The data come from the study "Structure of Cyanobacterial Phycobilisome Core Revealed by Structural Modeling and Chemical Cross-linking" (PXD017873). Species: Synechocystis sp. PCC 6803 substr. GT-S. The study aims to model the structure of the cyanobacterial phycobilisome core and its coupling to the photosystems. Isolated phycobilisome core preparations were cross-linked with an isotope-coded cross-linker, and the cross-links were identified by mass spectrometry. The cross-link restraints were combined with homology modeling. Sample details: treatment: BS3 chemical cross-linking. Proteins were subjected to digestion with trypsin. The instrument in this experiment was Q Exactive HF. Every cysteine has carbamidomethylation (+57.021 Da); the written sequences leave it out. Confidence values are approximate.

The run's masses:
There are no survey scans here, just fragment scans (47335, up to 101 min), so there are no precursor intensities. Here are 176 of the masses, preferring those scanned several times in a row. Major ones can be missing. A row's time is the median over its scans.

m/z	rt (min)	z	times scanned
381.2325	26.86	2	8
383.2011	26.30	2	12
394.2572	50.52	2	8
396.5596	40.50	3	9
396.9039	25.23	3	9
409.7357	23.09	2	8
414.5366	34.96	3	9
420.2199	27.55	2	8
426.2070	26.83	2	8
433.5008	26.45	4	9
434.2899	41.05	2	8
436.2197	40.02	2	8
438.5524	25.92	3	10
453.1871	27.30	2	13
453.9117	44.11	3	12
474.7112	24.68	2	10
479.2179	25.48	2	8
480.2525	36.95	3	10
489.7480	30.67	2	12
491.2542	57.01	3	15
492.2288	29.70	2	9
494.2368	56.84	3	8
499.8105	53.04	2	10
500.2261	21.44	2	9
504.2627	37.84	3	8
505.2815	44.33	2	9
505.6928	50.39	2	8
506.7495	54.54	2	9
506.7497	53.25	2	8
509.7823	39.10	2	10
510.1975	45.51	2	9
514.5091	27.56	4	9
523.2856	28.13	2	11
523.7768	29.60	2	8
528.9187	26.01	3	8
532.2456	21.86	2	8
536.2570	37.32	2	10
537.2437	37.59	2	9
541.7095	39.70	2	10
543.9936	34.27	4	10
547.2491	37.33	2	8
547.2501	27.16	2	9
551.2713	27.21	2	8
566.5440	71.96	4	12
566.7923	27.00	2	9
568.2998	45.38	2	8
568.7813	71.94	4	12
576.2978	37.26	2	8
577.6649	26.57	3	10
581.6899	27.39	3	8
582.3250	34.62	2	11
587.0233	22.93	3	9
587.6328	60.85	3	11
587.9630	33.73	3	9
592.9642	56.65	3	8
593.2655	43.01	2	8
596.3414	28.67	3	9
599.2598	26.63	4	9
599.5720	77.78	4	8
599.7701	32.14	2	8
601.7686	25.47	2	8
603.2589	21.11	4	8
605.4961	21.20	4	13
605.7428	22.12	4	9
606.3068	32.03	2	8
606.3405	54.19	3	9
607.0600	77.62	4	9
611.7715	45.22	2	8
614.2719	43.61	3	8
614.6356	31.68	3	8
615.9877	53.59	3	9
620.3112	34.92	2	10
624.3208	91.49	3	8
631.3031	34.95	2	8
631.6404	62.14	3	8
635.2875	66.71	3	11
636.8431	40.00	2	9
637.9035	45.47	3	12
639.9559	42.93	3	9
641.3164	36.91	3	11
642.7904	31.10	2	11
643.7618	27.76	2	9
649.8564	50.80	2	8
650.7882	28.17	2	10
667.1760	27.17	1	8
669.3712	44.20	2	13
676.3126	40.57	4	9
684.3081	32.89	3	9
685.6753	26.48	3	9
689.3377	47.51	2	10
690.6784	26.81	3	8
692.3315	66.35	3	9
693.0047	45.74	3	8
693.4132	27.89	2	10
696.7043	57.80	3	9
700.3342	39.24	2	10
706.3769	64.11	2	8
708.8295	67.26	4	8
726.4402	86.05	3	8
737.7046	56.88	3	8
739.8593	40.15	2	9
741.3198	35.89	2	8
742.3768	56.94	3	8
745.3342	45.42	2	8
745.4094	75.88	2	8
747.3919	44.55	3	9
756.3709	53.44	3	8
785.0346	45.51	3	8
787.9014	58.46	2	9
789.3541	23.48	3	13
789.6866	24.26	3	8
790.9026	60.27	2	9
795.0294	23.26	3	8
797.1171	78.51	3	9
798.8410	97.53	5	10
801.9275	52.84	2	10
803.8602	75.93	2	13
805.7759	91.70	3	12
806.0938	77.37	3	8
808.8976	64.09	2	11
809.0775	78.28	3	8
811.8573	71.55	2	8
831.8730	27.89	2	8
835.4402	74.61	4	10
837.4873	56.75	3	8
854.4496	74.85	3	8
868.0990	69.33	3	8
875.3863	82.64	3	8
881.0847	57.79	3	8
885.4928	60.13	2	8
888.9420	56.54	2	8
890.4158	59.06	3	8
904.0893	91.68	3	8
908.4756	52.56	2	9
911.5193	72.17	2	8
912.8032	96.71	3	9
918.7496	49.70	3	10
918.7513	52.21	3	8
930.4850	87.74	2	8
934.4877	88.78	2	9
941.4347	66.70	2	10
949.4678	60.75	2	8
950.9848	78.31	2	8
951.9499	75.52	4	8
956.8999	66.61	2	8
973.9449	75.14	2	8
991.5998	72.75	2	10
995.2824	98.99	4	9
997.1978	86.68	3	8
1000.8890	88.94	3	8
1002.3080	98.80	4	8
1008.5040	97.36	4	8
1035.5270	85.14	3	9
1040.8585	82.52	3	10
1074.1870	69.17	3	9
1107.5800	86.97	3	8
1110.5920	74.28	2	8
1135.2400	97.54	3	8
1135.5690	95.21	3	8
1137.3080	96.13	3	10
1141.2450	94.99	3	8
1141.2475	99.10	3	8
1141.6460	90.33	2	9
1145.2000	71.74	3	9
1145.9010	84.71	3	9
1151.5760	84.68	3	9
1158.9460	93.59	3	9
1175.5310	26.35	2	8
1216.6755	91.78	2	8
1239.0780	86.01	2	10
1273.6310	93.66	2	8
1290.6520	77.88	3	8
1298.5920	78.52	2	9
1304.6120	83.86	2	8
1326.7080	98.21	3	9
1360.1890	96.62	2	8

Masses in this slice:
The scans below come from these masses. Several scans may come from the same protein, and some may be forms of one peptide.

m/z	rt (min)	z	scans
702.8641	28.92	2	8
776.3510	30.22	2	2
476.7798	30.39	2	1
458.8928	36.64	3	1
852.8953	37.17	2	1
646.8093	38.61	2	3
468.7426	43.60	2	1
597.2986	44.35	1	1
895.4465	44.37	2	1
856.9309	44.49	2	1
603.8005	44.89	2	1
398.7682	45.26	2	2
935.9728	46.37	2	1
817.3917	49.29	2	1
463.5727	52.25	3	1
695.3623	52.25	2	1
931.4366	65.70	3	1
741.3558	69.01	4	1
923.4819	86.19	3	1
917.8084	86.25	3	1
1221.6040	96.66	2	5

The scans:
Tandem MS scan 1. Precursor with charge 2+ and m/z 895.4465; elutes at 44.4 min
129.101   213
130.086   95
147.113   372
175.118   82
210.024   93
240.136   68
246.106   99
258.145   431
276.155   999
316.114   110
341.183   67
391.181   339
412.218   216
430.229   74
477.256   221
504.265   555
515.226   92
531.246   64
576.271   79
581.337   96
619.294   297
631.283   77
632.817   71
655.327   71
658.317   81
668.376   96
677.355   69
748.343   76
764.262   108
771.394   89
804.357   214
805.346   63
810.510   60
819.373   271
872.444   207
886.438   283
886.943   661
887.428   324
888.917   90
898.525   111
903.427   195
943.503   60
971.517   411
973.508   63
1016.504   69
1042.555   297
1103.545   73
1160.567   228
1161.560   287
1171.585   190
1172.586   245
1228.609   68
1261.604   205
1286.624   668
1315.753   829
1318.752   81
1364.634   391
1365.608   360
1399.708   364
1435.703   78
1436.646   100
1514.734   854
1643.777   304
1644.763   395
Peaks accounted for: 147.113 y1; 276.155 y2; 391.181 y3; 504.265 y4; 619.294 y5; 748.343 y6; 819.373 y7; 1261.604 y11; 658.317 b6; 771.394 b7; 872.444 b8; 971.517 b9; 1042.555 b10; 1171.585 b11; 1286.624 b12; 1399.708 b13; 1514.734 b14; 1643.777 b15; 129.101 y1-H2O; 130.086 y1-NH3; 258.145 y2-H2O; 477.256 b9-H2O++; 886.438 precursor-H2O++; 316.114 int(AED); 1172.586 b11 iso1
Sequences that fit:
  RAAETELTVAEDLDEK (prob. 99%)
From: Ssl0467 protein (ssl0467, P73875)

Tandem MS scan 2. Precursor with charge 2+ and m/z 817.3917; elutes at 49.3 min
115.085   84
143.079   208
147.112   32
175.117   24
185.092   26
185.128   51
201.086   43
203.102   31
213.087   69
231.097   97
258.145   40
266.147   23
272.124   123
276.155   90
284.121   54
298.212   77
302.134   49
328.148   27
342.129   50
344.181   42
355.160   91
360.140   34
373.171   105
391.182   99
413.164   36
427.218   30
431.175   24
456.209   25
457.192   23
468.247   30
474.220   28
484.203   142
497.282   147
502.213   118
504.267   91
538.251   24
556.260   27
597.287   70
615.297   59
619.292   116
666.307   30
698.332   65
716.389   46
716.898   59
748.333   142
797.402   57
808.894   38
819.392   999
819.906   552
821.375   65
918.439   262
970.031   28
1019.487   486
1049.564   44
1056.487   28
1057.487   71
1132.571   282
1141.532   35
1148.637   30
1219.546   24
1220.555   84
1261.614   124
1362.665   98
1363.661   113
Relative to scan 1, this peptide measures about 156.11 Da lighter. The peaks in common include scan 1's y1, y2, y3, y4, y5, y6 and y11. Shifted by that mass: scan 1's b6 to 502.213 (b5 here), b7 to 615.297 (b6 here).
Peaks accounted for: 147.112 y1; 276.155 y2; 391.182 y3; 504.267 y4; 619.292 y5; 748.333 y6; 918.439 y8; 1019.487 y9; 1132.571 y10; 1261.614 y11; 1362.665 y12; 143.079 b2; 272.124 b3; 373.171 b4; 502.213 b5; 615.297 b6; 258.145 y2-H2O; 355.160 b4-H2O; 484.203 b5-H2O; 597.287 b6-H2O; 698.332 b7-H2O; 797.402 b8-H2O; 115.085 a2; 474.220 a5; 201.086 int(AE); 203.102 int(ET-CO); 213.087 int(ET-H2O); 231.097 int(ET); 284.121 int(AET-H2O); 302.134 int(AET); 342.129 int(ETE-H2O); 344.181 int(TEL); 360.140 int(ETE); 431.175 int(AETE); 1363.661 y12 iso1
Sequences that fit:
  AAETELTVAEDLDEK (prob. 99%)
From: Ssl0467 protein (ssl0467, P73875)

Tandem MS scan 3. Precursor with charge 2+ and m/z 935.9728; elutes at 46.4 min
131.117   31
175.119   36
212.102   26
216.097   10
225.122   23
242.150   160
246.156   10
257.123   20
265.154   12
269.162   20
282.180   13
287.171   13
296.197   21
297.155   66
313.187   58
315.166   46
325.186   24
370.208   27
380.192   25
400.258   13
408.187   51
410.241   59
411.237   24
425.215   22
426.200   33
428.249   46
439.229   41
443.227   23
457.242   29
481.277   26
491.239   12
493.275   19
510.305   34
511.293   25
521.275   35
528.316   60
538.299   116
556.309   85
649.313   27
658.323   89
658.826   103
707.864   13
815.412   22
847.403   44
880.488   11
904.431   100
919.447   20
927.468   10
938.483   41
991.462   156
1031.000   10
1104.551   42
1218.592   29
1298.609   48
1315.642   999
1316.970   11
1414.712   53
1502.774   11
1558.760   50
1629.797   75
Peaks accounted for: 175.119 y1; 246.156 y2; 491.239 y4; 649.313 y6; 847.403 y8; 904.431 y9; 991.462 y10; 1104.551 y11; 1218.592 y12; 1315.642 y13; 658.323 y13++; 1414.712 y14; 707.864 y14++; 1558.760 y16; 1629.797 y17; 815.412 y17++; 242.150 b2; 313.187 b3; 370.208 b4; 457.242 b5; 556.309 b6; 880.488 b9; 1298.609 y13-NH3; 225.122 b2-NH3; 439.229 b5-H2O; 538.299 b6-H2O; 528.316 a6; 927.468 precursor-NH3++; 212.102 int(PN); 216.097 int(TN); 257.123 int(QAG); 297.155 int(NLS-H2O); 315.166 int(NLS); 325.186 int(PNL); 658.826 y13++ iso1
Sequences that fit:
  LQAGSVPNLSGPTGTNMAR (prob. 99%)
From: Slr1908 protein (slr1908, P73103)

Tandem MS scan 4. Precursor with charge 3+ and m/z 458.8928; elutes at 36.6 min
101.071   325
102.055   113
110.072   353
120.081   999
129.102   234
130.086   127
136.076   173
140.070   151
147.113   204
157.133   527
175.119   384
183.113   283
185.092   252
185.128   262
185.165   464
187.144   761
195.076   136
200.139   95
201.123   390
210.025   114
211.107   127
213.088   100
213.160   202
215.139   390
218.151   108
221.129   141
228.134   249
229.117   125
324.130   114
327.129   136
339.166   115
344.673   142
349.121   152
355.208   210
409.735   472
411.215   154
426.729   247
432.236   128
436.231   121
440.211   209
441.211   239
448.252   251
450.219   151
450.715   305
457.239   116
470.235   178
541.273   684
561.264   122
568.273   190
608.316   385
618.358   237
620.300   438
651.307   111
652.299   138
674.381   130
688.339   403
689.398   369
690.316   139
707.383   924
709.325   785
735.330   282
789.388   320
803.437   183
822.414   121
Peaks accounted for: 147.113 y1; 218.151 y2; 355.208 y3; 470.235 y4; 541.273 y5; 688.339 y6; 344.673 y6++; 789.388 y7; 129.102 y1-H2O; 130.086 y1-NH3; 200.139 y2-H2O; 201.123 y2-NH3; 450.219 y8-H2O++; 450.715 y8-NH3++; 213.088 b2-NH3; 327.129 b3-H2O; 440.211 b4-H2O; 568.273 b5-H2O; 101.071 a1; 324.130 int(ADH); 110.072 imm H; 120.081 imm F
Sequences that fit:
  QTDLQTFADHAK (prob. 99%)
From: Ornithine carbamoyltransferase (argF, Q55497)

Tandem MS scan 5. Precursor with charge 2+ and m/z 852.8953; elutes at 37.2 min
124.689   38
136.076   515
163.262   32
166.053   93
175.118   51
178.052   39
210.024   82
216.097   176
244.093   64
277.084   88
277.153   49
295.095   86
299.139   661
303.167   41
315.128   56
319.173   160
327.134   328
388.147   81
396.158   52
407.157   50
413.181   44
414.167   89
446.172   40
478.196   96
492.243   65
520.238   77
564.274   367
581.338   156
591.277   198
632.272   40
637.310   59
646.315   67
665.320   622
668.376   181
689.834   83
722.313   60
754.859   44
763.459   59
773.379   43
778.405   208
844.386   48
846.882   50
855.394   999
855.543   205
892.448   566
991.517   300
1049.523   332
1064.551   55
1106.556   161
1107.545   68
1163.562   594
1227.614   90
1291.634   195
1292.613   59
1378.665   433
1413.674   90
Peaks accounted for: 175.118 y1; 319.173 y3; 564.274 y6; 665.320 y7; 778.405 y8; 892.448 y9; 991.517 y10; 1106.556 y11; 1163.562 y12; 1291.634 y13; 646.315 y13++; 1378.665 y14; 689.834 y14++; 327.134 b2; 414.167 b3; 637.310 y13-H2O++; 396.158 b3-H2O; 299.139 a2; 844.386 precursor-NH3++; 216.097 int(SQ); 388.147 int(SQGD); 136.076 imm Y
Sequences that fit:
  YYSQGDVNLTGSTGSR (prob. 99%)
From: Slr1908 protein (slr1908, P73103)

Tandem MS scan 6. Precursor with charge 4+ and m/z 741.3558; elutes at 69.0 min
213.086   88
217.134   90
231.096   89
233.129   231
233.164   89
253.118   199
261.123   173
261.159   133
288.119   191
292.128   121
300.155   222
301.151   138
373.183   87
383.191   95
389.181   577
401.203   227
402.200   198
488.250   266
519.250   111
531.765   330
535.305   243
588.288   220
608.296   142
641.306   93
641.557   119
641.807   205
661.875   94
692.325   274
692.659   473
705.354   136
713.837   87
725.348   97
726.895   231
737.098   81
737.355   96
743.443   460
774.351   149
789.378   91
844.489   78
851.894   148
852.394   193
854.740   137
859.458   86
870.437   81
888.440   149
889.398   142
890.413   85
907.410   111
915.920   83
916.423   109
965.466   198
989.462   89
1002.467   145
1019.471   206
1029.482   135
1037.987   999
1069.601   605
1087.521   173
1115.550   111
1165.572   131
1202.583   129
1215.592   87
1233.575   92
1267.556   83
Peaks accounted for: 588.288 y4; 774.351 y6; 1002.467 y8; 1115.550 y9; 1202.583 y10; 713.837 y12++; 519.250 y13+++; 851.894 y14++; 915.920 y15++; 989.462 y16++; 1037.987 y17++; 692.325 y17+++; 1087.521 y18++; 725.348 y18+++; 854.740 y21+++; 300.155 b3; 401.203 b4; 789.378 b7; 888.440 b8; 907.410 y15-NH3++; 1029.482 y17-NH3++; 383.191 b4-H2O; 870.437 b8-H2O; 737.098 precursor-NH3++++; 288.119 int(GET); 389.181 int(PYQ); 488.250 int(PYQV); 692.659 y17+++ iso1; 737.355 precursor-NH3++++ iso1; 852.394 y14++ iso1; 916.423 y15++ iso1
Sequences that fit:
  LGETPYQVPFQFESHSLLDADHFER (prob. 99%)
From: Sll1530 protein (sll1530, P74357)

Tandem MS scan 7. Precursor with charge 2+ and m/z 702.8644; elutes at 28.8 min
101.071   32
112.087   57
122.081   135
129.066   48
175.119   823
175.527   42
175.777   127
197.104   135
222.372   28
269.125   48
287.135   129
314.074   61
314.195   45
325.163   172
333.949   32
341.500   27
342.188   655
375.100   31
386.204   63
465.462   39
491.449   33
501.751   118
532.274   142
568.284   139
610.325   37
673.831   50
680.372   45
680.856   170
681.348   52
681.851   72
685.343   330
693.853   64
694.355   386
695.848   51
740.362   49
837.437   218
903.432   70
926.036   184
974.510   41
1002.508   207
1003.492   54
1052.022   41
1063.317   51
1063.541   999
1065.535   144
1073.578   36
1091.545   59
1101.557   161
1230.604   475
Peaks accounted for: no ion series assigned
Sequences that fit: unassigned

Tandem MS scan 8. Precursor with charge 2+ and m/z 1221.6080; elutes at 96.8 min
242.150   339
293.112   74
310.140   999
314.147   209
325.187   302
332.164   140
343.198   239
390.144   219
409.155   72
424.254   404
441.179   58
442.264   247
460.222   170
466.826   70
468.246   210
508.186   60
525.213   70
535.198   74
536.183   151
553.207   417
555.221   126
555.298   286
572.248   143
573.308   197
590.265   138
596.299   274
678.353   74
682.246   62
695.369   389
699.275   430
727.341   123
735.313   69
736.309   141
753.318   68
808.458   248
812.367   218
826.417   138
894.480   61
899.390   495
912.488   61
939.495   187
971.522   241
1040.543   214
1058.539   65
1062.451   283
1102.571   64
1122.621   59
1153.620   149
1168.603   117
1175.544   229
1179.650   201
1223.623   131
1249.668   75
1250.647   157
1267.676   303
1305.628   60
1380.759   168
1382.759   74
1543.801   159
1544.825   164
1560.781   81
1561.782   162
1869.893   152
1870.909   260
Peaks accounted for: no ion series assigned
Sequences that fit: none found

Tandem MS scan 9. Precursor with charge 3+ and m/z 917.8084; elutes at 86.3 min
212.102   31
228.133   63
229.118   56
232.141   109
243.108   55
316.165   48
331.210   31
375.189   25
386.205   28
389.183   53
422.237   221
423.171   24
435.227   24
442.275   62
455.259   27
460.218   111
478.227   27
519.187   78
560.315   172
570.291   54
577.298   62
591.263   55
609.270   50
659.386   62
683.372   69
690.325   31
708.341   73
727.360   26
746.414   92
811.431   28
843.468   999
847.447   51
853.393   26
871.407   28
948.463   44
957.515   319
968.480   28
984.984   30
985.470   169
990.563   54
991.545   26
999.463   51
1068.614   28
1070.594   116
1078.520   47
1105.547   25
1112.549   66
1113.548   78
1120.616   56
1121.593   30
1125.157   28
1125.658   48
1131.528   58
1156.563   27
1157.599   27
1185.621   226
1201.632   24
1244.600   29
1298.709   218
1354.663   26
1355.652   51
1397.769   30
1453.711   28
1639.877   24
Peaks accounted for: 232.141 y2; 331.210 y3; 560.315 y5; 659.386 y6; 746.414 y7; 843.468 y8; 422.237 y8++; 957.515 y9; 1070.594 y10; 1185.621 y11; 1298.709 y12; 1397.769 y13; 1639.877 y16; 435.227 b4; 577.298 b6; 708.341 b7; 871.407 b8; 999.463 b9; 1112.549 b10; 1354.663 b13; 1453.711 b14; 811.431 y16-H2O++; 316.165 b3-H2O; 690.325 b7-H2O; 853.393 b8-H2O; 212.102 int(NP); 228.133 int(QV); 229.118 int(LD); 243.108 int(GGQ); 386.205 int(TQVG); 423.171 int(MYQ); 1113.548 b10 iso1
Sequences that fit:
  VSFTAAMYQLGGQVLDLNPSVTQVGR (prob. 99%)
From: Ornithine carbamoyltransferase (argF, Q55497)

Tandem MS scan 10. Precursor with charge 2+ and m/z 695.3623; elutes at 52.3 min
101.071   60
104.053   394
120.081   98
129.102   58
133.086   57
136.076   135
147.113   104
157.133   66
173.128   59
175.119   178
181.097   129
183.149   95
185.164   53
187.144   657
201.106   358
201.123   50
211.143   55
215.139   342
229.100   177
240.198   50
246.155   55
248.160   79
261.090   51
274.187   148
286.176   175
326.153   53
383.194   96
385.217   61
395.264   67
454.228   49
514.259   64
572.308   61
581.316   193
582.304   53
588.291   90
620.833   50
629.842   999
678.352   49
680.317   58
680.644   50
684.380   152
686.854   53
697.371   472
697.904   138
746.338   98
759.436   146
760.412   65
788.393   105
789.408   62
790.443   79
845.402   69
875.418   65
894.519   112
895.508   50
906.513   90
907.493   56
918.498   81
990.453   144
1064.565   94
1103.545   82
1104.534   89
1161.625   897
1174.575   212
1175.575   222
Peaks accounted for: 147.113 y1; 248.160 y2; 385.217 y3; 514.259 y4; 760.412 y6; 875.418 y7; 990.453 y8; 1103.545 y9; 1174.575 y10; 215.139 b2; 286.176 b3; 129.102 y1-H2O; 187.144 a2; 120.081 imm F; 1175.575 y10 iso1
Sequences that fit:
  TIALDDFVEHTK with an M+1 precursor (prob. 90%)
From: Sll1530 protein (sll1530, P74357)

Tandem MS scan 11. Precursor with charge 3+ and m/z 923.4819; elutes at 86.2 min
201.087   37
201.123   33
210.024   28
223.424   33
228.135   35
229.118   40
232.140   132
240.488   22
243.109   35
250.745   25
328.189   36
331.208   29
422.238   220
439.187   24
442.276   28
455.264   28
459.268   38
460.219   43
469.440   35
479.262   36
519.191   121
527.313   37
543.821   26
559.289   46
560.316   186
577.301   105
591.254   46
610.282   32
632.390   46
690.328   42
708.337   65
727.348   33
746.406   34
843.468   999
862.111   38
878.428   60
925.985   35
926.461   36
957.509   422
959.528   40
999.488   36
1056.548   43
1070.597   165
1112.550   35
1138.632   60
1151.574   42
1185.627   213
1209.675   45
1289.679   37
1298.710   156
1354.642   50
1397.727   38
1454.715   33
Peaks accounted for: 232.140 y2; 331.208 y3; 459.268 y4; 560.316 y5; 746.406 y7; 843.468 y8; 422.238 y8++; 957.509 y9; 479.262 y9++; 1070.597 y10; 1185.627 y11; 1298.710 y12; 577.301 b6; 559.289 b6-H2O; 201.123 int(VT); 228.135 int(QV); 229.118 int(LD); 243.109 int(GGQ); 328.189 int(VLD)
Sequences that fit:
  VSFTAAM(ox)YQLGGQVLDLNPSVTQVGR with an M+1 precursor (prob. 90%)
From: Ornithine carbamoyltransferase (argF, Q55497)

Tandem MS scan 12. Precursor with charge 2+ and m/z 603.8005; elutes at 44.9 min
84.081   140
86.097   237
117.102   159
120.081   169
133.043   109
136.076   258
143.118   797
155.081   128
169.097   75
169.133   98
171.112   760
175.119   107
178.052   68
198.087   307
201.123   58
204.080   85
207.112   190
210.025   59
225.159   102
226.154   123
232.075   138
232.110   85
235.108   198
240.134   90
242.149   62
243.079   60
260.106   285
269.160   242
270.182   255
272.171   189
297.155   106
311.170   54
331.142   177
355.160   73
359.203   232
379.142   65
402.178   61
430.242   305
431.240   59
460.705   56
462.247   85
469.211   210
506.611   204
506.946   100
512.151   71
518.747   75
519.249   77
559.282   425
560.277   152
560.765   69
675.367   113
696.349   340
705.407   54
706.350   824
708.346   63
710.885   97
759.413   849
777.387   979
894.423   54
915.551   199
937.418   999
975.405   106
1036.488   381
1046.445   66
Peaks accounted for: 175.119 y1; 272.171 y2; 359.203 y3; 430.242 y4; 559.282 y5; 706.350 y6; 777.387 y7; 937.418 y8; 469.211 y8++; 1036.488 y9; 518.747 y9++; 171.112 b2; 270.182 b3; 143.118 a2; 204.080 int(CA-CO); 232.075 int(CA); 232.110 int(VC-CO); 260.106 int(VC); 331.142 int(VCA); 379.142 int(CAF); 86.097 imm L/I; 120.081 imm F; 133.043 imm C(cam); 519.249 y9++ iso1
Sequences that fit:
  GIVCAFEASPR (prob. 99%)
From: Sll1530 protein (sll1530, P74357)

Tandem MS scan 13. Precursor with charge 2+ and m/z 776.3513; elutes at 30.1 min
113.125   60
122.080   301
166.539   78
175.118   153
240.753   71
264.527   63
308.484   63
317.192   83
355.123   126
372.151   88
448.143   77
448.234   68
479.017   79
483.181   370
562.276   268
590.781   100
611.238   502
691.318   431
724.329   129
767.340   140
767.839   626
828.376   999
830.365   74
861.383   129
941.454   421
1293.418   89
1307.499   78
Peaks accounted for: 175.118 y1; 317.192 y3; 448.234 y4; 562.276 y5; 691.318 y6; 828.376 y7; 941.454 y8; 355.123 b3; 483.181 b4; 611.238 b5; 724.329 b6; 861.383 b7; 590.781 y10-NH3++; 767.340 precursor-H2O++; 767.839 precursor-NH3++; 372.151 int(NEQ)
Sequences that fit:
  (pyro)-QNEQQLHENMAAR (prob. 99%)
From: Ssl0467 protein (ssl0467, P73875)

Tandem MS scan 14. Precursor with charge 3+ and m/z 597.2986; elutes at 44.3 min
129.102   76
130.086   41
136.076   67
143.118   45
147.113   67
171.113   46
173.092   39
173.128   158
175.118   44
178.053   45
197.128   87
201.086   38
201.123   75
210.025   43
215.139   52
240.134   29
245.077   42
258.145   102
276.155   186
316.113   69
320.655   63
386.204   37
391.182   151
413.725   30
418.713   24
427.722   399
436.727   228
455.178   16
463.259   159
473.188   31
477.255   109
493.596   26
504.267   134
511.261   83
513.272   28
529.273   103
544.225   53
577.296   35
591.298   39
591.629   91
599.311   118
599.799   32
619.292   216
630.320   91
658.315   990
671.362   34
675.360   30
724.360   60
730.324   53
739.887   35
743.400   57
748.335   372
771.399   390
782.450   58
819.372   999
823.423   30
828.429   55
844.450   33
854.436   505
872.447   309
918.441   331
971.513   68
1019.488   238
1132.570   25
Same neutral mass as scan 1, at another charge and at about the same time. Recurring here: scan 1's b9, y1, y2, y3, y4, y5, y6 and y7.
Peaks accounted for: 147.113 y1; 276.155 y2; 391.182 y3; 504.267 y4; 619.292 y5; 748.335 y6; 819.372 y7; 918.441 y8; 1019.488 y9; 1132.570 y10; 529.273 b5; 658.315 b6; 771.399 b7; 386.204 b7++; 872.447 b8; 436.727 b8++; 971.513 b9; 129.102 y1-H2O; 130.086 y1-NH3; 258.145 y2-H2O; 730.324 y6-H2O; 511.261 b5-H2O; 320.655 b6-H2O++; 854.436 b8-H2O; 427.722 b8-H2O++; 477.255 b9-H2O++; 513.272 b10-NH3++; 577.296 b11-H2O++; 630.320 a6; 743.400 a7; 844.450 a8; 591.298 precursor-H2O+++; 143.118 int(VA-CO); 171.113 int(VA); 173.092 int(AE-CO); 173.128 int(TV-CO); 197.128 int(LT-H2O); 201.086 int(AE); 201.123 int(TV); 215.139 int(LT); 245.077 int(ED); 316.113 int(AED); 473.188 int(EDLD)
Sequences that fit:
  RAAETELTVAEDLDEK (prob. 99%)
From: Ssl0467 protein (ssl0467, P73875)

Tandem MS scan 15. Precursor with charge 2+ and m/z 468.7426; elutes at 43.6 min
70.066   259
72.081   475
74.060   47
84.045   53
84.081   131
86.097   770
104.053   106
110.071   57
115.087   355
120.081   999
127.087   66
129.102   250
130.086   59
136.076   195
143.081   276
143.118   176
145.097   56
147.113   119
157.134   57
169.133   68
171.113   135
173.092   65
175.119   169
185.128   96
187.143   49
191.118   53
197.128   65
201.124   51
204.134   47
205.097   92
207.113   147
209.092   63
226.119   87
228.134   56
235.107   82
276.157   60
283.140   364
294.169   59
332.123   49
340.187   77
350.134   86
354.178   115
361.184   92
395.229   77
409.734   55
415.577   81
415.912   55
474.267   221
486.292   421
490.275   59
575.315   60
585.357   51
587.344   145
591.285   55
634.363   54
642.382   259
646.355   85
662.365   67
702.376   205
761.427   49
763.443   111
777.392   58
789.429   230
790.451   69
Peaks accounted for: 175.119 y1; 361.184 y3; 474.267 y4; 587.344 y5; 702.376 y6; 235.107 b2; 350.134 b3; 332.123 b3-H2O; 207.113 a2; 86.097 imm L/I; 120.081 imm F
Sequences that fit:
  FSDILADR (prob. 99%)
From: Biosynthetic arginine decarboxylase 1 (speA1, P74576) (or a close relative)

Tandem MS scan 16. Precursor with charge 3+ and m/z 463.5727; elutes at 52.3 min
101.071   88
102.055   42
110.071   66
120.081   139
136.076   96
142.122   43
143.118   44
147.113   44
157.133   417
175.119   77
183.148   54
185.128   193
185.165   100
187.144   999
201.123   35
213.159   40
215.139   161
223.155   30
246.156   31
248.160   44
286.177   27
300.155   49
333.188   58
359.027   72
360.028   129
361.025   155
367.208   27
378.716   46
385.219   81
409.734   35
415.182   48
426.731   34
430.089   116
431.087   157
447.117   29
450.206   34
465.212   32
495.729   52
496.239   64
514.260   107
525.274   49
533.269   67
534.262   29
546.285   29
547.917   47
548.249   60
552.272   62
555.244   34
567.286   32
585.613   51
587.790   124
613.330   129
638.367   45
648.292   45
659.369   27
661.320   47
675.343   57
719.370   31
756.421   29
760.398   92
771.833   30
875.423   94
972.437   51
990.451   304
Peaks accounted for: 147.113 y1; 248.160 y2; 385.219 y3; 514.260 y4; 613.330 y5; 760.398 y6; 875.423 y7; 990.451 y8; 495.729 y8++; 552.272 y9++; 587.790 y10++; 215.139 b2; 286.177 b3; 367.208 y3-H2O; 972.437 y8-H2O; 187.144 a2; 157.133 int(IA-CO); 185.128 int(IA); 300.155 int(ALD); 415.182 int(ALDD); 102.055 imm E; 110.071 imm H; 120.081 imm F
Sequences that fit:
  TIALDDFVEHTK (prob. 99%)
From: Sll1530 protein (sll1530, P74357)

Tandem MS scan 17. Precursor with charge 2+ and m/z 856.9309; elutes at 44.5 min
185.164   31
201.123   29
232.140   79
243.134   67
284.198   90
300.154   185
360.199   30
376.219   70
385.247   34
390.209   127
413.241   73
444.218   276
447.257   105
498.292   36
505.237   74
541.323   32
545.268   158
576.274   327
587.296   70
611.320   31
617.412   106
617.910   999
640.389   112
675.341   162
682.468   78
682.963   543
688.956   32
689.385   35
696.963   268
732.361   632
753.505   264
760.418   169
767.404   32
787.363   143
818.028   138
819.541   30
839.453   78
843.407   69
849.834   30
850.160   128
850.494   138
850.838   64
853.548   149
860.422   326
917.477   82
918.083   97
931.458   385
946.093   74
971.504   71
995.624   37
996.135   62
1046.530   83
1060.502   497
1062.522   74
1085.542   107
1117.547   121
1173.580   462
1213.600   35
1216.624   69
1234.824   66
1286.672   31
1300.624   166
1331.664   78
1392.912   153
Peaks accounted for: 232.140 y2; 444.218 y4; 545.268 y5; 787.363 y7; 971.504 y9; 1085.542 y10; 1213.600 y11; 1300.624 y12; 300.154 b3; 413.241 b4; 385.247 a4
Sequences that fit:
  AIDISQNLANQTPDGR (prob. 90%)
From: Aminopeptidase N (ape2, P74527)

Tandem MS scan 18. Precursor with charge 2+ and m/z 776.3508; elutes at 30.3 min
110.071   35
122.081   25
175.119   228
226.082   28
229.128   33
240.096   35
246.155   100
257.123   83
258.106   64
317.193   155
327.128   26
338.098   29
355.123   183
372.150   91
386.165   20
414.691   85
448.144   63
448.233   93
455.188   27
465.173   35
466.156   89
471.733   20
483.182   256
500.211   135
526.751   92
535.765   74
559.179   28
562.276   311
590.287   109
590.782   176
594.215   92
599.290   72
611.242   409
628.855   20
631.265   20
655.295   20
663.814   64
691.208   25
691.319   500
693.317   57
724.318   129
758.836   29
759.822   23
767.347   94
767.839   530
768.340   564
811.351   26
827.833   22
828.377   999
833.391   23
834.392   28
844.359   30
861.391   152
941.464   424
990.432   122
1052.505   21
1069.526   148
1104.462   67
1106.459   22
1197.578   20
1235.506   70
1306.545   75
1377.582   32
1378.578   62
Same precursor as scan 13 and at about the same time. Recurring here: scan 13's b7, y1, y3, y4, y5, y6, y7 and y8.
Peaks accounted for: 175.119 y1; 246.155 y2; 317.193 y3; 448.233 y4; 562.276 y5; 691.319 y6; 828.377 y7; 414.691 y7++; 941.464 y8; 1069.526 y9; 1197.578 y10; 599.290 y10++; 663.814 y11++; 226.082 b2; 355.123 b3; 483.182 b4; 611.242 b5; 724.318 b6; 861.391 b7; 990.432 b8; 1104.462 b9; 1235.506 b10; 1306.545 b11; 1377.582 b12; 229.128 y2-NH3; 811.351 y7-NH3; 526.751 y9-NH3++; 590.287 y10-H2O++; 590.782 y10-NH3++; 655.295 y11-NH3++; 338.098 b3-NH3; 465.173 b4-H2O; 466.156 b4-NH3; 594.215 b5-NH3; 844.359 b7-NH3; 327.128 a3; 455.188 a4; 833.391 a7; 767.347 precursor-H2O++; 767.839 precursor-NH3++; 240.096 int(EQ-H2O); 257.123 int(QQ); 258.106 int(EQ); 372.150 int(NEQ); 386.165 int(EQQ); 500.211 int(NEQQ); 110.071 imm H; 768.340 precursor-NH3++ iso1
Sequences that fit:
  (pyro)-QNEQQLHENMAAR (prob. 99%)
From: Ssl0467 protein (ssl0467, P73875)

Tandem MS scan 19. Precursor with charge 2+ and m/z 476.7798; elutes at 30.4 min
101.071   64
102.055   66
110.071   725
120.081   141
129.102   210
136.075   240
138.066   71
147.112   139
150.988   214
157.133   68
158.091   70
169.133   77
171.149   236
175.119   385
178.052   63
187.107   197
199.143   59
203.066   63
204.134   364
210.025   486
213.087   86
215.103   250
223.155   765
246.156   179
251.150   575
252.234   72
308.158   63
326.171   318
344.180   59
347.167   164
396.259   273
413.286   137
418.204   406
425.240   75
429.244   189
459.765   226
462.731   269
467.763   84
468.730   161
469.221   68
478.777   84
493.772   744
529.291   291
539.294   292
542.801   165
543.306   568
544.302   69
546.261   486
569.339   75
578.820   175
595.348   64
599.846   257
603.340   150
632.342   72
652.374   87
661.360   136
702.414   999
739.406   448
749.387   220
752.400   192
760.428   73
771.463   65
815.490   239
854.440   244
Peaks accounted for: 175.119 y1; 603.340 y5; 702.414 y6; 815.490 y7; 251.150 b2; 158.091 y1-NH3; 661.360 b6-H2O; 760.428 b7-H2O; 223.155 a2; 102.055 imm E; 110.071 imm H
Sequences that fit:
  HIVESLVR (prob. 90%)
From: Biosynthetic arginine decarboxylase 1 (speA1, P74576)

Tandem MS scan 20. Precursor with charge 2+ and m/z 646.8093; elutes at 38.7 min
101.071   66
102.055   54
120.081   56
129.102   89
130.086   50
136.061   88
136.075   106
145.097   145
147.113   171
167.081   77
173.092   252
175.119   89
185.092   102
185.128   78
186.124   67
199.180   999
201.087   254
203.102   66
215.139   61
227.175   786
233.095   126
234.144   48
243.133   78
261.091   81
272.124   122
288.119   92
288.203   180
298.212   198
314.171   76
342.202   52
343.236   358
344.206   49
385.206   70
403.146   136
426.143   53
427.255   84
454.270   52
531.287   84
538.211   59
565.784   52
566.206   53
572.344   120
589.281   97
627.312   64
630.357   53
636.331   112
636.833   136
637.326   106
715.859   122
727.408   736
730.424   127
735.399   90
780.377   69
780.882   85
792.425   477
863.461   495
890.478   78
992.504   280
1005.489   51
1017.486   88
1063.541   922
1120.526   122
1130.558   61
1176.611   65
Peaks accounted for: 175.119 y1; 288.203 y2; 531.287 y5; 630.357 y6; 727.408 y7; 890.478 y8; 1120.526 y10; 173.092 b2; 288.119 b3; 403.146 b4; 566.206 b5; 145.097 a2; 538.211 a5; 136.075 imm Y
Sequences that fit:
  TADDYPVGADIR (prob. 99%)
From: Sll1530 protein (sll1530, P74357)

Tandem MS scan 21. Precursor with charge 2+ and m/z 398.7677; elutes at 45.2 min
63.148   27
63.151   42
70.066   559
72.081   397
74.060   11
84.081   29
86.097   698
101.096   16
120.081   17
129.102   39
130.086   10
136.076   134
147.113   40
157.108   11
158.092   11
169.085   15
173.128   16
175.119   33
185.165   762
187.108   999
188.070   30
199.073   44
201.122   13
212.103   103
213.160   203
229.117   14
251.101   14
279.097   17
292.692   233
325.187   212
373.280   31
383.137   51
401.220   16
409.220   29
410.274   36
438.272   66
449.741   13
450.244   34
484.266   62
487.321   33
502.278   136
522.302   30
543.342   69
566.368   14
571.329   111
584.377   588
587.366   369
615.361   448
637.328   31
Peaks accounted for: 147.113 y1; 373.280 y3; 487.321 y4; 584.377 y5; 292.692 y5++; 213.160 b2; 129.102 y1-H2O; 130.086 y1-NH3; 185.165 a2; 212.103 int(PN); 325.187 int(PNL); 438.272 int(PNLL); 70.066 imm P; 72.081 imm V; 84.081 imm K-NH3; 86.097 imm L/I
Sequences that fit:
  LVPNLLK (prob. 90%)
From: Sll1530 protein (sll1530, P74357)

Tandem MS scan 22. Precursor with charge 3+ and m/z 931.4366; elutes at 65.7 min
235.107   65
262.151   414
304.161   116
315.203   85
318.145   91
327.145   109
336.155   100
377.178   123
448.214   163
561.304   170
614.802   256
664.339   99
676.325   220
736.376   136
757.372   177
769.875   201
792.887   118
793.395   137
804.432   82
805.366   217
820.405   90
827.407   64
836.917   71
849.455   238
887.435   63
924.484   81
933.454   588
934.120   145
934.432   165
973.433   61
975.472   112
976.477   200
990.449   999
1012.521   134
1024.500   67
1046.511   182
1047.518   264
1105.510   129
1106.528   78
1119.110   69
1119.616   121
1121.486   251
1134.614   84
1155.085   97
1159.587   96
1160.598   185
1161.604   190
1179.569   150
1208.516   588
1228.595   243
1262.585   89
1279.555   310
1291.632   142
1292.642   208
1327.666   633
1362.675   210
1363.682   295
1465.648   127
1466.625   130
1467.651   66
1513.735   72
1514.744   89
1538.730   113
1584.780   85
Peaks accounted for: 262.151 y2; 377.178 y3; 448.214 y4; 561.304 y5; 676.325 y6; 805.366 y7; 990.449 y9; 1121.486 y10; 1208.516 y11; 1279.555 y12; 1465.648 y13; 736.376 b8; 849.455 b9; 1012.521 b10; 1228.595 b12; 614.802 b12++; 1327.666 b13; 664.339 b13++; 1513.735 b14; 757.372 b14++; 1584.780 b15; 792.887 b15++; 973.433 y9-NH3; 827.407 b16-H2O++; 793.395 b15++ iso1; 1514.744 b14 iso1
Sequences that fit:
  AAAQGSHILYTDVWASMGQEDLADSR (prob. 99%)
From: Ornithine carbamoyltransferase (argF, Q55497)
Probable co-eluting peptide: YATYAMLAGDASILDER [z=2] - 235.107 b2; 304.161 y2; 336.155 b3; 975.472 y9; 1046.511 y10; 1159.587 y11

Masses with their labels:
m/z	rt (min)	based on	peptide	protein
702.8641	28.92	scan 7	unknown	-
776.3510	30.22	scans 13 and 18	(pyro)-QNEQQLHENMAAR	Ssl0467 protein (P73875)
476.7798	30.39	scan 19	HIVESLVR	speA1
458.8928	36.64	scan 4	QTDLQTFADHAK	argF
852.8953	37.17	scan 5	YYSQGDVNLTGSTGSR	Slr1908 protein (P73103)
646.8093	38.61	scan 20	TADDYPVGADIR	Sll1530 protein (P74357)
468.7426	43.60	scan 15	FSDILADR	speA1 (or a close relative)
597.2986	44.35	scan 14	RAAETELTVAEDLDEK	Ssl0467 protein (P73875)
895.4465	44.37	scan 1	RAAETELTVAEDLDEK	Ssl0467 protein (P73875)
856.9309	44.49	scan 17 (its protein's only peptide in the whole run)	AIDISQNLANQTPDGR	ape2 (rests on one peptide)
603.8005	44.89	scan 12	GIVCAFEASPR	Sll1530 protein (P74357)
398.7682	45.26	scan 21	LVPNLLK	Sll1530 protein (P74357)
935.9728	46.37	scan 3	LQAGSVPNLSGPTGTNMAR	Slr1908 protein (P73103)
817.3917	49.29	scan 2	AAETELTVAEDLDEK	Ssl0467 protein (P73875)
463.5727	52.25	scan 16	TIALDDFVEHTK	Sll1530 protein (P74357)
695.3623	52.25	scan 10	TIALDDFVEHTK with an M+1 precursor	Sll1530 protein (P74357)
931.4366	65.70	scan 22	AAAQGSHILYTDVWASMGQEDLADSR	argF
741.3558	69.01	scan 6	LGETPYQVPFQFESHSLLDADHFER	Sll1530 protein (P74357)
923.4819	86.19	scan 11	VSFTAAM(ox)YQLGGQVLDLNPSVTQVGR with an M+1 precursor	argF
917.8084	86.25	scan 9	VSFTAAMYQLGGQVLDLNPSVTQVGR	argF
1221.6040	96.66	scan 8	unknown	-

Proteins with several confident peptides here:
- Scans 1, 2, 13, 14 and 18: 3 peptides of Ssl0467 protein (ssl0467, P73875). These scans cover residues 16-43 of its 71 residues.
- Scans 3 and 5: 2 peptides of Slr1908 protein (slr1908, P73103). These scans cover residues 256-274 and 422-437 of its 591 residues.
- Scans 4, 9, 11 and 22: 3 peptides of Ornithine carbamoyltransferase (argF, Q55497). These scans cover residues 58-83, 108-119 and 214-239 of its 308 residues.
- Scans 6, 10, 12, 16, 20 and 21: 5 peptides of Sll1530 protein (sll1530, P74357). These scans cover residues 88-98, 156-174, 232-243 and 253-277 of its 386 residues.
- Scans 15 and 19: 2 peptides of Biosynthetic arginine decarboxylase 1 (speA1, P74576). These scans cover residues 106-113 and 147-154 of its 695 residues. 1 of the peptides could also come from a close relative.